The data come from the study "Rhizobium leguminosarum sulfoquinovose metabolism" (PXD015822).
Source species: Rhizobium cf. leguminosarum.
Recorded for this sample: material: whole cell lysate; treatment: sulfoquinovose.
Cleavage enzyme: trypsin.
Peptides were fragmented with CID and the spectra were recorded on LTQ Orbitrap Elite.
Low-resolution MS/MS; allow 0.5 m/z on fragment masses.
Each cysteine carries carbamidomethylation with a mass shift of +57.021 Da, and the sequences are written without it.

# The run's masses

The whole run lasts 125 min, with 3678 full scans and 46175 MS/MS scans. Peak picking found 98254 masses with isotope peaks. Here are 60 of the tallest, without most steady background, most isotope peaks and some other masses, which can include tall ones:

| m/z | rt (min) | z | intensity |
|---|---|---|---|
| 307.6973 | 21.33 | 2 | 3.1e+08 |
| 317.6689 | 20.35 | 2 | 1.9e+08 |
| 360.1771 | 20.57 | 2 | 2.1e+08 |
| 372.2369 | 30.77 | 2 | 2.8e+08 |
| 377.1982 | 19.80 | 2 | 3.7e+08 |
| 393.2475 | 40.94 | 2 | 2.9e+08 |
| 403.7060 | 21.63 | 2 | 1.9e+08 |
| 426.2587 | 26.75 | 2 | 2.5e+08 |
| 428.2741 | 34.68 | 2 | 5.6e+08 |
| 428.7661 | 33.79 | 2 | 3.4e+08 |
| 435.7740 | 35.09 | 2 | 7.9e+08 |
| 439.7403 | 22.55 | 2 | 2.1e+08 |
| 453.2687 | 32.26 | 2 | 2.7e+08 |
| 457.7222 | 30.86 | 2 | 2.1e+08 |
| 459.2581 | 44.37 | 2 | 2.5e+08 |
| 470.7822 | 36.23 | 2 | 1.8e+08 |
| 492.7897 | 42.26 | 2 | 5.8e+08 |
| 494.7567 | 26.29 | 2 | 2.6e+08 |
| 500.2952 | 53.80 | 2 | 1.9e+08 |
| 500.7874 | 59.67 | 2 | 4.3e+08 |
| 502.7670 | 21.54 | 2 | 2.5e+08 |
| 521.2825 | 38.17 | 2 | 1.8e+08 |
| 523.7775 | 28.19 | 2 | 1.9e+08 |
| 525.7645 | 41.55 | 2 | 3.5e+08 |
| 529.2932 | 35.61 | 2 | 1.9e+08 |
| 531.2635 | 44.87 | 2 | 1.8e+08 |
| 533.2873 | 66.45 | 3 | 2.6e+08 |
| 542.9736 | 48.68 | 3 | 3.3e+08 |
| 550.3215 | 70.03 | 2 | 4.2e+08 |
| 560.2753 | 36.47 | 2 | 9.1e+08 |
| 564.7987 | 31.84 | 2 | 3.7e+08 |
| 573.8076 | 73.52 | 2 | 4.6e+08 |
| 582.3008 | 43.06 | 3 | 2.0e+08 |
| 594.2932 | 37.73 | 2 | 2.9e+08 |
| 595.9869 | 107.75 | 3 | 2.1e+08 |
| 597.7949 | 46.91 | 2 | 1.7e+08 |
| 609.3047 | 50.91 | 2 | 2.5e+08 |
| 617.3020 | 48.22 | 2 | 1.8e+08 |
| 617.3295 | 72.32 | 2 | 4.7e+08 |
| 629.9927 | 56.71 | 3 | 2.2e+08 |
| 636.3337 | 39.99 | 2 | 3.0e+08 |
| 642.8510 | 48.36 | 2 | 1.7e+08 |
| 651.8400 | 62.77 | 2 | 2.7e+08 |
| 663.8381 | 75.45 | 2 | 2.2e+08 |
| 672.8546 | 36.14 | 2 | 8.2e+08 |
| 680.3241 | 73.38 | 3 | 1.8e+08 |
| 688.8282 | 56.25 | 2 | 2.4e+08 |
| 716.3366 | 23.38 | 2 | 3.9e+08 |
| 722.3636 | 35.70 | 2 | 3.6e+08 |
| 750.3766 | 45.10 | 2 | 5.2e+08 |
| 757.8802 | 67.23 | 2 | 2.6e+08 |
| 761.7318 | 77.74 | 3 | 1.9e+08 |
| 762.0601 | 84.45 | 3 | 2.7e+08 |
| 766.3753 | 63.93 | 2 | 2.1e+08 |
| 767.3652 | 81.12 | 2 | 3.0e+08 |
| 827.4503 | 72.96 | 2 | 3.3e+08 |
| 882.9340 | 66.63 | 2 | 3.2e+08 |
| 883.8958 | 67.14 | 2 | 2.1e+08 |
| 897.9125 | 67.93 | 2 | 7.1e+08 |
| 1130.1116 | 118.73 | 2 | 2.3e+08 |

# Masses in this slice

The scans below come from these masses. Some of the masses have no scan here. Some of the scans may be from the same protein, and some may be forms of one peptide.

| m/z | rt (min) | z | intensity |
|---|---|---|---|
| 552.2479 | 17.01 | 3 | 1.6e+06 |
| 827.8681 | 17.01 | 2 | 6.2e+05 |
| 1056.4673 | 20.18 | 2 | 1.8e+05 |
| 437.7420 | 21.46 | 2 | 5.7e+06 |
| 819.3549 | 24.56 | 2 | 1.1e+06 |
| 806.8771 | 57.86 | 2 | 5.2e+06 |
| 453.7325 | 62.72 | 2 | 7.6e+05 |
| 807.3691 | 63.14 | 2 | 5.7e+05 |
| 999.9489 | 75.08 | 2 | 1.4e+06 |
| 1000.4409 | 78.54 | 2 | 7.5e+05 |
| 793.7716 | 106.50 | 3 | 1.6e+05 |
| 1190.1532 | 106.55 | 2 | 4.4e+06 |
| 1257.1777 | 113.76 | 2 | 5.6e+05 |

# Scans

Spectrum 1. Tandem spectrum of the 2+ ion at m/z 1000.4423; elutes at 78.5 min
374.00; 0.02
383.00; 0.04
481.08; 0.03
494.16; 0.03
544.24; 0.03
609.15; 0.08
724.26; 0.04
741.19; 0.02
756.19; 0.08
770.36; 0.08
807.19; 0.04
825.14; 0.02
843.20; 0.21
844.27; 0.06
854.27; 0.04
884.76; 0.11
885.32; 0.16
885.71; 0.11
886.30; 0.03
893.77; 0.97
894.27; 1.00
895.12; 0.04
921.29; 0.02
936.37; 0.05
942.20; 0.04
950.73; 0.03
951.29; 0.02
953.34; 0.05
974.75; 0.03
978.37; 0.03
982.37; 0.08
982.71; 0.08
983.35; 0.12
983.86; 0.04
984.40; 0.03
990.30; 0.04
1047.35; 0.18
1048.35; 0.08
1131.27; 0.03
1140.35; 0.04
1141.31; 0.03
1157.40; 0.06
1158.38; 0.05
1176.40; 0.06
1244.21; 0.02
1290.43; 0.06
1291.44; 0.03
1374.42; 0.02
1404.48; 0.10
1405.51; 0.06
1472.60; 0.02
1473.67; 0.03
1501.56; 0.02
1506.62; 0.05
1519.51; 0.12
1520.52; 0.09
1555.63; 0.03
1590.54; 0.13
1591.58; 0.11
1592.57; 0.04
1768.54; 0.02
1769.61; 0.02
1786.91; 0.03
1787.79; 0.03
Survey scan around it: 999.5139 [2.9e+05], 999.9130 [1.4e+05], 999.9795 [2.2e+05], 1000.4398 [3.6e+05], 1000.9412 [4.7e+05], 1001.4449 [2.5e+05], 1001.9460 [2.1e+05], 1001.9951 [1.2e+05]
Top candidate: VNPVADNNEGFSFDFN(deam)GR [0.95]
From: Probable periplasmic serine endoprotease DegP-like (HLI17_10005, A0A7Y2R3E3, Rhizobium laguerreae)
Identified fragments:
894.27 y16++
843.20 y7
1047.35 y9
1590.54 y14
1519.51 y13
884.76 y16-H2O++
1591.58 y14 isotope
1404.48 y12
1520.52 y13 isotope
982.37 a10
1048.35 y9 isotope
609.15 y5
756.19 y6
1290.43 y11
844.27 y7 isotope
1176.40 y10
1157.40 b11
1405.51 y12 isotope
936.37 b9-NH3
1506.62 b14
953.34 b9
1140.35 b11-NH3
807.19 b8-NH3
990.30 y8
1291.44 y11 isotope
481.08 b5
1141.31 b11-NH3 isotope
950.73 y17++
494.16 y4
1374.42 b13-NH3
1501.56 y13-H2O

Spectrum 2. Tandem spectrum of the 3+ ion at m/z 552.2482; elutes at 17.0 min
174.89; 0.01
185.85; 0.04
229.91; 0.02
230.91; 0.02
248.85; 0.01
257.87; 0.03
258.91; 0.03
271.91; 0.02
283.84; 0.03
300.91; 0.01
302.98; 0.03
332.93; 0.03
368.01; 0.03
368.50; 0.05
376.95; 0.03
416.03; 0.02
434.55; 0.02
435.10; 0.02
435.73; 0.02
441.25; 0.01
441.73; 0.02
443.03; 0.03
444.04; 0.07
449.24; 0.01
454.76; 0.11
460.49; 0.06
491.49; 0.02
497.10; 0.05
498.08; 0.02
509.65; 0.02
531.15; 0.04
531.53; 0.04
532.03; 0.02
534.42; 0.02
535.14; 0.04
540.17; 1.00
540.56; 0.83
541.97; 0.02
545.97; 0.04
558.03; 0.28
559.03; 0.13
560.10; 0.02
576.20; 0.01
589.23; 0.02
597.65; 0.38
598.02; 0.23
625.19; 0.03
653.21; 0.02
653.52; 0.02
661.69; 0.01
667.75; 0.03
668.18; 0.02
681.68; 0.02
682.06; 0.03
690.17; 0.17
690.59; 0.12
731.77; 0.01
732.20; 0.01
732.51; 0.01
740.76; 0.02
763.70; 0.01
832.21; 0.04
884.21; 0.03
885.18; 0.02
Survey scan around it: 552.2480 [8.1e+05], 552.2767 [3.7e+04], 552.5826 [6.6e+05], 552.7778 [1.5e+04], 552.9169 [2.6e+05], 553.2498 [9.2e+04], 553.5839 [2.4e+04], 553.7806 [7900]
Top candidate: QFGQDPNDQQGHQR [0.99]
From: Probable periplasmic serine endoprotease DegP-like (HLI17_10005, A0A7Y2R3E3, Rhizobium laguerreae)
Identified fragments:
540.17 y9++
597.65 y10++
558.03 b5-H2O
690.17 y12++
559.03 b5-H2O isotope
454.76 y12-H2O+++
625.19 y5

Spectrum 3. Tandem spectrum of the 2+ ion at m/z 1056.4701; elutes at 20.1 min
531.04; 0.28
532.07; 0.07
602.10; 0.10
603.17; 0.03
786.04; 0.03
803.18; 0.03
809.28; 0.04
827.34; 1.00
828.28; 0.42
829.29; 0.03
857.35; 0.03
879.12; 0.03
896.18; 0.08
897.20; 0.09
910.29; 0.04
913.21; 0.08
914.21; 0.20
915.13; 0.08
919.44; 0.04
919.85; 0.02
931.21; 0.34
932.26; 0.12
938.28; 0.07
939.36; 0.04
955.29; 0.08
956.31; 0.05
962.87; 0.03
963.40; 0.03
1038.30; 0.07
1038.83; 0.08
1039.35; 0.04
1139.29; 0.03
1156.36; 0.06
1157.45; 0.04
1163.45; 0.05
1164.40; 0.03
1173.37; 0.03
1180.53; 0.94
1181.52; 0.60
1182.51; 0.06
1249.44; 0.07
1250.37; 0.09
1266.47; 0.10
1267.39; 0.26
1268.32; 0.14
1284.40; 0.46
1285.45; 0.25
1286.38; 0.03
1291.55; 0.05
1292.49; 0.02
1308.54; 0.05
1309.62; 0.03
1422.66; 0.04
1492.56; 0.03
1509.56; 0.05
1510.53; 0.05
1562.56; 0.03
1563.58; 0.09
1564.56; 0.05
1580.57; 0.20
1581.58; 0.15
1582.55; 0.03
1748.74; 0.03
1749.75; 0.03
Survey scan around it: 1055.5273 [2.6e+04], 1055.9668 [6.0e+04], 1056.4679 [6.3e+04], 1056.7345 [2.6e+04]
Top candidate: DASADDNNQPQQPEAPASEK [0.90]
From: a variant or close relative of Probable periplasmic serine endoprotease DegP-like (HLI17_10005, A0A7Y2R3E3, Rhizobium laguerreae)
Identified fragments:
827.34 y15++
1284.40 b12
931.21 b9
531.04 y5
1267.39 b12-NH3
1285.45 b12 isotope
914.21 b9-NH3
1581.58 b15
1268.32 b12-NH3 isotope
932.26 b9 isotope
1266.47 b12-H2O
602.10 y6
1563.58 b15-H2O
913.21 b9-H2O
915.13 b9-NH3 isotope
532.07 y5 isotope
938.28 y9-H2O
1156.36 b11
956.31 y9
1510.53 b14
1163.45 y11-H2O
1291.55 y12-H2O
1157.45 b11 isotope
1139.29 b11-NH3
803.18 b8
1492.56 b14-H2O
603.17 y6 isotope
786.04 b8-NH3
963.40 y18++
1582.55 b15 isotope
919.85 y17++

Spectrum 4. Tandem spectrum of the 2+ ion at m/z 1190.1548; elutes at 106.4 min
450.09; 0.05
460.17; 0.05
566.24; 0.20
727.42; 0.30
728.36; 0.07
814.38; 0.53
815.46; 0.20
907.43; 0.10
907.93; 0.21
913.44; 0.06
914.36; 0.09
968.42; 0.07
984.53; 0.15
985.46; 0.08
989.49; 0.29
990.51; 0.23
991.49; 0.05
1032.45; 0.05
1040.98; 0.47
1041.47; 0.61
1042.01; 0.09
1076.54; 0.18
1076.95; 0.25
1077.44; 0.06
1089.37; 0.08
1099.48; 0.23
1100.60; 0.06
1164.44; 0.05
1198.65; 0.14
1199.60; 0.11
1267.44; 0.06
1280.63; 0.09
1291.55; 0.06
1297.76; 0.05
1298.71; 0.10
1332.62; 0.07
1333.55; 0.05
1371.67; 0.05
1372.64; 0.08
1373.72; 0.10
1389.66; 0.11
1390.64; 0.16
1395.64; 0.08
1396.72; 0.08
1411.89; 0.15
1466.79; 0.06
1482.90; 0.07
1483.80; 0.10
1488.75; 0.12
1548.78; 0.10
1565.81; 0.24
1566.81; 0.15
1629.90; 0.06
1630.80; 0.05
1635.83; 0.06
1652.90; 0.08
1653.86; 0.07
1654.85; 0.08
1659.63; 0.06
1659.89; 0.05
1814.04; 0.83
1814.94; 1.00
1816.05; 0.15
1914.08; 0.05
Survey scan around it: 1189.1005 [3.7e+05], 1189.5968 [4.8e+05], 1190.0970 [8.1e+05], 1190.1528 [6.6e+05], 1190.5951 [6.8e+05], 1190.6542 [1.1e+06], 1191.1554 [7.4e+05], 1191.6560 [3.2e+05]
Top candidate: VQAPAVPSFANVVDAVSPAVVSVR [0.99]
From: Probable periplasmic serine endoprotease DegP-like (HLI17_10005, A0A7Y2R3E3, Rhizobium laguerreae)
Identified fragments:
1814.94 y18 isotope
1814.04 y18
1041.47 y21++
814.38 y8
727.42 y7
1076.95 y22++
1565.81 b16
1099.48 y11
907.93 y18++
815.46 y8 isotope
566.24 b6
1411.89 y14
1566.81 b16 isotope
984.53 y10
1198.65 y12
1199.60 y12 isotope
1548.78 b16-NH3
1280.63 b13
985.46 y10 isotope
1652.90 b17
1395.64 b14
1482.90 y15
728.36 y7 isotope
968.42 b10
1653.86 b17 isotope
1100.60 y11 isotope
913.44 y9
1629.90 y16
1466.79 b15
1635.83 b17-NH3
1164.44 b12-NH3
1630.80 y16 isotope
460.17 y4
1297.76 y13
450.09 b5-NH3

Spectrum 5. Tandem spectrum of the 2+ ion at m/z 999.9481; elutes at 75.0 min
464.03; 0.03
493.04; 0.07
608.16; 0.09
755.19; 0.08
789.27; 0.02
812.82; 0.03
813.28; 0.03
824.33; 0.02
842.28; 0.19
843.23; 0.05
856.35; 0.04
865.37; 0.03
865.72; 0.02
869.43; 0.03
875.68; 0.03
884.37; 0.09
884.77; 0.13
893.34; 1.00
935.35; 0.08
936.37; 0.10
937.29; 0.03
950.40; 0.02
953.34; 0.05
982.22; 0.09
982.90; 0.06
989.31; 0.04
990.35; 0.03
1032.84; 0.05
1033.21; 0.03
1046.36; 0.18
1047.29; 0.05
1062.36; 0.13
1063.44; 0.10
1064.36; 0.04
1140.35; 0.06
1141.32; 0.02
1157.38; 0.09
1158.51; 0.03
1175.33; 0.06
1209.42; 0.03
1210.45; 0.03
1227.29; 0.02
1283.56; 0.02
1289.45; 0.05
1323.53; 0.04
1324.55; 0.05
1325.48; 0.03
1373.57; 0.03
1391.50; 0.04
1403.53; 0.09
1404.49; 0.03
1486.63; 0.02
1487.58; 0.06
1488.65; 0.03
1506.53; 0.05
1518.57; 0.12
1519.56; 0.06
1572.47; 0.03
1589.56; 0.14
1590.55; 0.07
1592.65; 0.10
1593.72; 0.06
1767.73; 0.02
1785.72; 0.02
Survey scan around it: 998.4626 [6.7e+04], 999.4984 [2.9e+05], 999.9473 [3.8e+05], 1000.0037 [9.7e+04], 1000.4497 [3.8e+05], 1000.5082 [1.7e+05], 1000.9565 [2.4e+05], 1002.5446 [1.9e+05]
Relative to scan 1, the neutral mass is about 0.99 Da lighter. Shared peaks include scan 1's b9, b11, b14 and y17++.
Top candidate: VNPVADNNEGFSFDFNGR [0.99]
From: Probable periplasmic serine endoprotease DegP-like (HLI17_10005, A0A7Y2R3E3, Rhizobium laguerreae)
Identified fragments:
893.34 y16++
842.28 y7
1046.36 y9
1589.56 y14
1518.57 y13
936.37 b9-NH3
608.16 y5
1403.53 y12
1157.38 b11
884.37 y16-H2O++
935.35 b9-H2O
755.19 y6
1590.55 y14 isotope
493.04 y4
1175.33 y10
1140.35 b11-NH3
1519.56 y13 isotope
1289.45 y11
843.23 y7 isotope
1506.53 b14
1047.29 y9 isotope
953.34 b9
1391.50 b13
989.31 y8
1572.47 y14-NH3
1404.49 y12 isotope
1158.51 b11 isotope
937.29 b9-NH3 isotope
990.35 y8 isotope
464.03 b5-NH3
1373.57 b13-H2O
950.40 y17++
1141.32 b11-NH3 isotope
1785.72 y16

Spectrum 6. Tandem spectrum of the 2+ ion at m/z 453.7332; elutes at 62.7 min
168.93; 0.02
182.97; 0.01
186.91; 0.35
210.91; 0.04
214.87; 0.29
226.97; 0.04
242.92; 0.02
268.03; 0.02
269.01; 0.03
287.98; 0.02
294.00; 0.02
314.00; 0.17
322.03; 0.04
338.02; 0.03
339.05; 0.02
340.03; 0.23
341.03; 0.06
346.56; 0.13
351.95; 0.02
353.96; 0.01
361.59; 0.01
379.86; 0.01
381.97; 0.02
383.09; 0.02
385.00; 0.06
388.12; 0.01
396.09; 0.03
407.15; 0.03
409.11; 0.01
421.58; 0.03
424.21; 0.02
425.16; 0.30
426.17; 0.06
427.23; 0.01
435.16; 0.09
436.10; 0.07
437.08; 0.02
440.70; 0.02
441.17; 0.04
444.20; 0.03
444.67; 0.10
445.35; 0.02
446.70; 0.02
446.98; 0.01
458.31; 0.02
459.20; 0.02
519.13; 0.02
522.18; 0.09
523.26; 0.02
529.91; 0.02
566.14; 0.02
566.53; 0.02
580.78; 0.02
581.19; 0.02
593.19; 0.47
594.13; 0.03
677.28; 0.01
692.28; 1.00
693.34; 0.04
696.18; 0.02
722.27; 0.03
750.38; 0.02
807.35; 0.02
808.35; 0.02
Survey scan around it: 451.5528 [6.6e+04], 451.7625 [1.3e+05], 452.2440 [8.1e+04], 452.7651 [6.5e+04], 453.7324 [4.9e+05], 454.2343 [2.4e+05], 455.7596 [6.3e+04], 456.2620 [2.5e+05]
Top candidate: DVVADLM(ox)K [0.99]
From: Probable periplasmic serine endoprotease DegP-like (HLI17_10005, A0A7Y2R3E3, Rhizobium laguerreae)
Identified fragments:
692.28 y6
593.19 y5
186.91 a2
214.87 b2
314.00 b3
346.56 y6++
444.67 p-H2O++
522.18 y4
385.00 b4
693.34 y6 isotope
407.15 y3
594.13 y5 isotope
396.09 y7++
294.00 y2
523.26 y4 isotope

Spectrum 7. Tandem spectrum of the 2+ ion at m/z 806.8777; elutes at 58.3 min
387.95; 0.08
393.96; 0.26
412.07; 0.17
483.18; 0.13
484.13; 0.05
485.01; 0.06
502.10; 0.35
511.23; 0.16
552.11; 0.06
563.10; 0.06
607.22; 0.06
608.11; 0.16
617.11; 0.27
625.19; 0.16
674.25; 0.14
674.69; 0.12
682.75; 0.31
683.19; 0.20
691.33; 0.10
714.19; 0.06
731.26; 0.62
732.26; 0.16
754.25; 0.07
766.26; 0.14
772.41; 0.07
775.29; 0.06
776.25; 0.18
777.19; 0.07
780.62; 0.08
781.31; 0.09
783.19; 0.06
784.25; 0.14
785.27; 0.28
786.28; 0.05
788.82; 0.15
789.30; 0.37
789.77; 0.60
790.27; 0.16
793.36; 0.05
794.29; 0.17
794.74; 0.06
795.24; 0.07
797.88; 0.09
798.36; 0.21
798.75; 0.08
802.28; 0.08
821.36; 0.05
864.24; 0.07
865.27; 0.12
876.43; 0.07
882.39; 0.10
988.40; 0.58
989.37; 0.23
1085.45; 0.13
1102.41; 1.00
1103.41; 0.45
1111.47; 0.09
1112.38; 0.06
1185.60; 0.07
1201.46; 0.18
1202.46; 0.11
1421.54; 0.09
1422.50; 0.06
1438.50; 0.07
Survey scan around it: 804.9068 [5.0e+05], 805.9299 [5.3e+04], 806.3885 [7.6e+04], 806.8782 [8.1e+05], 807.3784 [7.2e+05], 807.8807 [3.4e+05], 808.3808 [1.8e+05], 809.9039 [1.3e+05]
Top candidate: FTYVNWANDNNVR [0.99]
From: Probable periplasmic serine endoprotease DegP-like (HLI17_10005, A0A7Y2R3E3, Rhizobium laguerreae)
Identified fragments:
1102.41 y9
731.26 y6
988.40 y8
1103.41 y9 isotope
502.10 y4
682.75 y11++
785.27 y7-NH3
617.11 y5
393.96 b3-H2O
989.37 y8 isotope
1201.46 y10
794.29 b6-NH3
412.07 b3
608.11 b5-NH3
511.23 b4
625.19 b5
732.26 y6 isotope
784.25 y7-H2O
1085.45 y9-NH3
483.18 a4
865.27 b7-NH3
1202.46 y10 isotope
882.39 b7
797.88 p-H2O++
1111.47 b9
1421.54 b12-NH3
802.28 y7
1438.50 b12
864.24 b7-H2O
783.19 a6
714.19 y6-NH3
1422.50 b12-NH3 isotope
1112.38 b9 isotope
607.22 b5-H2O
786.28 y7-NH3 isotope
793.36 b6-H2O

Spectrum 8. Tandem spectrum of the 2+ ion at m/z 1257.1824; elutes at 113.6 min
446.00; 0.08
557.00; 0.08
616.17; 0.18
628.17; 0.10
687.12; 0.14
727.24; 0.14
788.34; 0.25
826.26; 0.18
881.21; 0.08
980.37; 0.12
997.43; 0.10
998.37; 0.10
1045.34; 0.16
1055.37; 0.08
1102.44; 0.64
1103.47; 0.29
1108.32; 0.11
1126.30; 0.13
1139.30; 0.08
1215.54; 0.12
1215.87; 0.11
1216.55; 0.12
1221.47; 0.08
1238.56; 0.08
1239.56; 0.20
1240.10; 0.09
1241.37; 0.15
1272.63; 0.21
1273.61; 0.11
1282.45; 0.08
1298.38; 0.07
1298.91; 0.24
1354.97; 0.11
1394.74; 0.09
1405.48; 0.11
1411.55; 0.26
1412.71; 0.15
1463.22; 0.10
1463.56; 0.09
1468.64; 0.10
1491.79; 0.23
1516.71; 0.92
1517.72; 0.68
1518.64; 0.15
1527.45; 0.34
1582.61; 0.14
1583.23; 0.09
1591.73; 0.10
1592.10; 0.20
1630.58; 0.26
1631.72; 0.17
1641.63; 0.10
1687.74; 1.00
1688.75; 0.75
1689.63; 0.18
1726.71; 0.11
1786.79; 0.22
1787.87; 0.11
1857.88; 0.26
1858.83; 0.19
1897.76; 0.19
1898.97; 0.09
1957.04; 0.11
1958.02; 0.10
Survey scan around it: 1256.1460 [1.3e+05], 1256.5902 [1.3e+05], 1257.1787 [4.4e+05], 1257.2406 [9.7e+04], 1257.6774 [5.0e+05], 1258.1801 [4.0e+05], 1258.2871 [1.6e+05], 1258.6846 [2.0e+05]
Top candidate: VGDWVVAVGNPFGLGGTVTAGIISAR [0.99]
From: Probable periplasmic serine endoprotease DegP-like (HLI17_10005, A0A7Y2R3E3, Rhizobium laguerreae)
Identified fragments:
1687.74 y18
1516.71 y16
1688.75 y18 isotope
1517.72 y16 isotope
1102.44 y12
1103.47 y12 isotope
1857.88 y20
1630.58 y17
1411.55 b14
788.34 y8
1786.79 y19
1272.63 y14
1858.83 y20 isotope
1897.76 b20
826.26 b8
616.17 y6
1631.72 y17 isotope
1045.34 y11
1241.37 b12
1412.71 b14 isotope
727.24 b7
687.12 y7
980.37 b10-NH3
1215.54 y13
1273.61 y14 isotope
1957.04 y21
1787.87 y19 isotope
628.17 a6
997.43 b10
1958.02 y21 isotope
1468.64 b15
557.00 b5
446.00 y4
1298.38 b13

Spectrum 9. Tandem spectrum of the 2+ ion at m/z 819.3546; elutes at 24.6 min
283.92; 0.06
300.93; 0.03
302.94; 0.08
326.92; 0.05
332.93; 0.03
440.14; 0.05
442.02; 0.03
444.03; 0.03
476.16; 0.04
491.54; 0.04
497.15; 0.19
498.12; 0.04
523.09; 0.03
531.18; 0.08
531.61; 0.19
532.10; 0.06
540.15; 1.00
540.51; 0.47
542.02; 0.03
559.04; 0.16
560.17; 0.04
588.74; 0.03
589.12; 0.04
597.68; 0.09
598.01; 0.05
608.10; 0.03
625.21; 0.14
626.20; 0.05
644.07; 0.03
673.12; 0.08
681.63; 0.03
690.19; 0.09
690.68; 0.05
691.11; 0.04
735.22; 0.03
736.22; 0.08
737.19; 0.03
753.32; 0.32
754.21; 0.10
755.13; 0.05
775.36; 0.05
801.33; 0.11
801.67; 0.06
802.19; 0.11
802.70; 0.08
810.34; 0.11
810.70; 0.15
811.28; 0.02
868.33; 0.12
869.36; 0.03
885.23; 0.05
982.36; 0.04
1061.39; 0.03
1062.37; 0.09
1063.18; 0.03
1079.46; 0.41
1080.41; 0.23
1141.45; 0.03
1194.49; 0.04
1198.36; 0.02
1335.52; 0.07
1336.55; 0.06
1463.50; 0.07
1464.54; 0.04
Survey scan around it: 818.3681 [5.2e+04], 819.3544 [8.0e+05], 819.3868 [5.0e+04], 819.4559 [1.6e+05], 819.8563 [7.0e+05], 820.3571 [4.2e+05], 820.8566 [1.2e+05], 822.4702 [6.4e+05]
Relative to scan 2, this peptide measures about 17.03 Da lighter. The peaks in common include that scan's y5, y9++, y10++ and y12++.
Top candidate: (pyro)-QFGQDPNDQQGHQR [0.99]
From: Probable periplasmic serine endoprotease DegP-like (HLI17_10005, A0A7Y2R3E3, Rhizobium laguerreae)
Identified fragments:
540.15 y9++
1079.46 y9
753.32 y6
1080.41 y9 isotope
497.15 y4
559.04 b5
625.21 y5
868.33 y7
810.34 p-H2O++
754.21 y6 isotope
1062.37 y9-NH3
690.19 y12++
597.68 y10++
302.94 y2
736.22 y6-NH3
1463.50 b13
1335.52 b12
1336.55 b12 isotope
885.23 b8
626.20 y5 isotope
440.14 y3
1194.49 y10
1464.54 b13 isotope
498.12 y4 isotope
560.17 b5 isotope
982.36 y8
869.36 y7 isotope
542.02 b5-NH3
1063.18 y9-NH3 isotope
608.10 y5-NH3
735.22 y6-H2O
1141.45 b10
1061.39 y9-H2O
737.19 y6-NH3 isotope
444.03 b4
1198.36 b11

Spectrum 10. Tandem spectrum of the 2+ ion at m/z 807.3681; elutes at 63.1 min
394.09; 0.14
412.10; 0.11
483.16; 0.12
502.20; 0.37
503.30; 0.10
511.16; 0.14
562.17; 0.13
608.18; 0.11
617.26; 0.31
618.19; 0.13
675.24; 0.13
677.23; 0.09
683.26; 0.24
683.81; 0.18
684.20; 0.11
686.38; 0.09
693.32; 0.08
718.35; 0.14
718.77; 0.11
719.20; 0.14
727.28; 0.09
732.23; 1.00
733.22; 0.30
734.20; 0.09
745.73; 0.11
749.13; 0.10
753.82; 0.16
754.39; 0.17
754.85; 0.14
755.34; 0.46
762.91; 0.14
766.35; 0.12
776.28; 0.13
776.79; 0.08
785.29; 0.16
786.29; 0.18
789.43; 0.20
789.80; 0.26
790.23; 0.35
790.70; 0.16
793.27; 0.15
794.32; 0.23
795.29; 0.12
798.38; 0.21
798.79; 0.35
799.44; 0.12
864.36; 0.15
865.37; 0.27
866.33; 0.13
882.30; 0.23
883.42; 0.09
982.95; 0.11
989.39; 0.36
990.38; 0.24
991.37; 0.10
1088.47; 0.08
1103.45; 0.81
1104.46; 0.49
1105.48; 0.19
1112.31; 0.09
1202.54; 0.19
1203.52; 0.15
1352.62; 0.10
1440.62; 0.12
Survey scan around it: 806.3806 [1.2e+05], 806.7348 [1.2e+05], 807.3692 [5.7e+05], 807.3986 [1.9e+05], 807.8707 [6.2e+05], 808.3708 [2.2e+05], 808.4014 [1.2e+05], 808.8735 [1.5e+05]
Top candidate: FTYVNWADDNNVR [0.99]
From: Probable periplasmic serine endoprotease DegP-like (HLI17_10005, A0A7Y2R3E3, Rhizobium laguerreae) (or a close relative)
Identified fragments:
732.23 y6
1103.45 y9
1104.46 y9 isotope
502.20 y4
989.39 y8
798.79 p-H2O++
617.26 y5
733.22 y6 isotope
865.37 b7-NH3
683.26 y11++
990.38 y8 isotope
794.32 b6-NH3
882.30 b7
1202.54 y10
786.29 y7-NH3
785.29 y7-H2O
1203.52 y10 isotope
864.36 b7-H2O
793.27 b6-H2O
511.16 b4
394.09 b3-H2O
866.33 b7-NH3 isotope
618.19 y5 isotope
483.16 a4
795.29 b6-NH3 isotope
608.18 b5-NH3
412.10 b3
503.30 y4 isotope
883.42 b7 isotope
1112.31 b9

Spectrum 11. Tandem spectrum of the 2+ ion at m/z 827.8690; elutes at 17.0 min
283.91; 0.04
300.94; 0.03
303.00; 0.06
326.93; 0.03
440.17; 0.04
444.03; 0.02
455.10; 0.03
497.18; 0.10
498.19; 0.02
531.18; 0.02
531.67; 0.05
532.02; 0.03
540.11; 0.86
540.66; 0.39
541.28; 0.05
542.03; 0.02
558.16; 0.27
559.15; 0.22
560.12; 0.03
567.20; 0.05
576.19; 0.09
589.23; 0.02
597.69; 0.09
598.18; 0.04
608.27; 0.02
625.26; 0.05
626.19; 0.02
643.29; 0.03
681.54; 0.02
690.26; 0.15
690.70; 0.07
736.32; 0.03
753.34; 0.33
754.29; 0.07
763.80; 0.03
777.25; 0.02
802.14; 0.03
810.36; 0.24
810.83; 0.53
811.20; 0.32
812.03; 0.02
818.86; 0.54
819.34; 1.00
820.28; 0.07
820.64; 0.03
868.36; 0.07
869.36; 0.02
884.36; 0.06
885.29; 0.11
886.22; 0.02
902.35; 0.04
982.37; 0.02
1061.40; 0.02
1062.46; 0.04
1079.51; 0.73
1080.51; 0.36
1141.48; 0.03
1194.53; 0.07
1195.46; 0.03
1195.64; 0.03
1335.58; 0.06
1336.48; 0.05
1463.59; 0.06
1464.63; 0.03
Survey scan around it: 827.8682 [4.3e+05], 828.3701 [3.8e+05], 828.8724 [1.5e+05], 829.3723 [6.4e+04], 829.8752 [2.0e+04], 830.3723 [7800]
The same neutral mass as scan 2, in a different charge state and at about the same time. The peaks in common include scan 2's y5, y9++, y10++ and y12++.
Top candidate: QFGQDPNDQQGHQR [0.99]
From: Probable periplasmic serine endoprotease DegP-like (HLI17_10005, A0A7Y2R3E3, Rhizobium laguerreae)
Identified fragments:
540.11 y9++
1079.51 y9
818.86 p-H2O++
1080.51 y9 isotope
753.34 y6
558.16 b5-H2O
690.26 y12++
885.29 b8-NH3
497.18 y4
597.69 y10++
576.19 b5
754.29 y6 isotope
868.36 y7
1194.53 y10
884.36 b8-H2O
1463.59 b13-NH3
303.00 y2
1335.58 b12-NH3
1336.48 b12-NH3 isotope
625.26 y5
902.35 b8
1062.46 y9-NH3
440.17 y3
736.32 y6-NH3
1464.63 b13-NH3 isotope
1141.48 b10-NH3
763.80 y13++
1195.46 y10 isotope
869.36 y7 isotope
1061.40 y9-H2O
608.27 y5-NH3
982.37 y8
498.19 y4 isotope
626.19 y5 isotope
886.22 b8-NH3 isotope

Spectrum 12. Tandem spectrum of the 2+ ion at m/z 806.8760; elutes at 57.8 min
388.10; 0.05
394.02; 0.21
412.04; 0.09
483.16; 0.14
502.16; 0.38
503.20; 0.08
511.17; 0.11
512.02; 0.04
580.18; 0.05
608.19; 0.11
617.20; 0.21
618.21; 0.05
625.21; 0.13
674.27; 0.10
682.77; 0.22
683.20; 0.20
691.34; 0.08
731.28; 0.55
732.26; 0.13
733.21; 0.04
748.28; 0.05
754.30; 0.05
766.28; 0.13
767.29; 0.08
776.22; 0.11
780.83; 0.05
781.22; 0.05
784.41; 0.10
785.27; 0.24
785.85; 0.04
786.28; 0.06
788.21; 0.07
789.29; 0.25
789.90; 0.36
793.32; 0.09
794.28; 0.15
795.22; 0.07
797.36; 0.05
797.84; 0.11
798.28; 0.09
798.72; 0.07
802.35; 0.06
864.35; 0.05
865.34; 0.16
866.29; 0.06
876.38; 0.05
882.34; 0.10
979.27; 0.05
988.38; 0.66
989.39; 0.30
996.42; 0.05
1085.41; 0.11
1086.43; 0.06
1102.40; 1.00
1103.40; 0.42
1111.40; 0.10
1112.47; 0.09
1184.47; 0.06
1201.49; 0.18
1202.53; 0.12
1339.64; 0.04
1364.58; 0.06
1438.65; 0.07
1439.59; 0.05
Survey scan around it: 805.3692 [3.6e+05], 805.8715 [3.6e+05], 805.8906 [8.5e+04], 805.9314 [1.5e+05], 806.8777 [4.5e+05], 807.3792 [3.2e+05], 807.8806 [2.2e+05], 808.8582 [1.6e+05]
Same precursor as scan 7. The peaks in common include that scan's y4, y5, y6, y7, y8, y9, y10 and y11++.
Top candidate: FTYVNWANDNNVR [0.99]
From: Probable periplasmic serine endoprotease DegP-like (HLI17_10005, A0A7Y2R3E3, Rhizobium laguerreae)
Identified fragments:
1102.40 y9
988.38 y8
731.28 y6
1103.40 y9 isotope
502.16 y4
989.39 y8 isotope
785.27 y7-NH3
682.77 y11++
617.20 y5
394.02 b3-H2O
1201.49 y10
865.34 b7-NH3
794.28 b6-NH3
483.16 a4
732.26 y6 isotope
625.21 b5
1202.53 y10 isotope
608.19 b5-NH3
1085.41 y9-NH3
797.84 p-H2O++
511.17 b4
882.34 b7
1111.40 b9
412.04 b3
793.32 b6-H2O
503.20 y4 isotope
795.22 b6-NH3 isotope
1438.65 b12
1086.43 y9-NH3 isotope
1184.47 y10-NH3
802.35 y7
1364.58 y11
866.29 b7-NH3 isotope
996.42 b8
1439.59 b12 isotope
388.10 y3
864.35 b7-H2O
979.27 b8-NH3
618.21 y5 isotope
512.02 b4 isotope

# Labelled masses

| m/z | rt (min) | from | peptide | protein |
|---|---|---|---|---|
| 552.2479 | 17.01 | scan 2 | QFGQDPNDQQGHQR | Probable periplasmic serine endoprotease DegP-like (A0A7Y2R3E3) |
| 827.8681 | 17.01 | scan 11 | QFGQDPNDQQGHQR | Probable periplasmic serine endoprotease DegP-like (A0A7Y2R3E3) |
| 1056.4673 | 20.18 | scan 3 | DASADDNNQPQQPEAPASEK | a variant or close relative of Probable periplasmic serine endoprotease DegP-like (A0A7Y2R3E3) |
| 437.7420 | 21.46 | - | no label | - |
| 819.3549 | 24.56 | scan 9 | (pyro)-QFGQDPNDQQGHQR | Probable periplasmic serine endoprotease DegP-like (A0A7Y2R3E3) |
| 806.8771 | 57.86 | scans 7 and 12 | FTYVNWANDNNVR | Probable periplasmic serine endoprotease DegP-like (A0A7Y2R3E3) |
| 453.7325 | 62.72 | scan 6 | DVVADLM(ox)K | Probable periplasmic serine endoprotease DegP-like (A0A7Y2R3E3) |
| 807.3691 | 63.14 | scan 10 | FTYVNWADDNNVR | Probable periplasmic serine endoprotease DegP-like (A0A7Y2R3E3) (or a close relative) |
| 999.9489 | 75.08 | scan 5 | VNPVADNNEGFSFDFNGR | Probable periplasmic serine endoprotease DegP-like (A0A7Y2R3E3) |
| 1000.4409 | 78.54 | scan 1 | VNPVADNNEGFSFDFN(deam)GR | Probable periplasmic serine endoprotease DegP-like (A0A7Y2R3E3) |
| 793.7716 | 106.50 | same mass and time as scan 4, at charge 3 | VQAPAVPSFANVVDAVSPAVVSVR | Probable periplasmic serine endoprotease DegP-like (A0A7Y2R3E3) |
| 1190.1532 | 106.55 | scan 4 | VQAPAVPSFANVVDAVSPAVVSVR | Probable periplasmic serine endoprotease DegP-like (A0A7Y2R3E3) |
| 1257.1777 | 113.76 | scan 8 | VGDWVVAVGNPFGLGGTVTAGIISAR | Probable periplasmic serine endoprotease DegP-like (A0A7Y2R3E3) |

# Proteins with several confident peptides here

- Scans 1, 2, 3, 4, 5, 6, 7, 8, 9, 10, 11 and 12: 8 peptides of Probable periplasmic serine endoprotease DegP-like (HLI17_10005, A0A7Y2R3E3, Rhizobium laguerreae) or of its close relatives.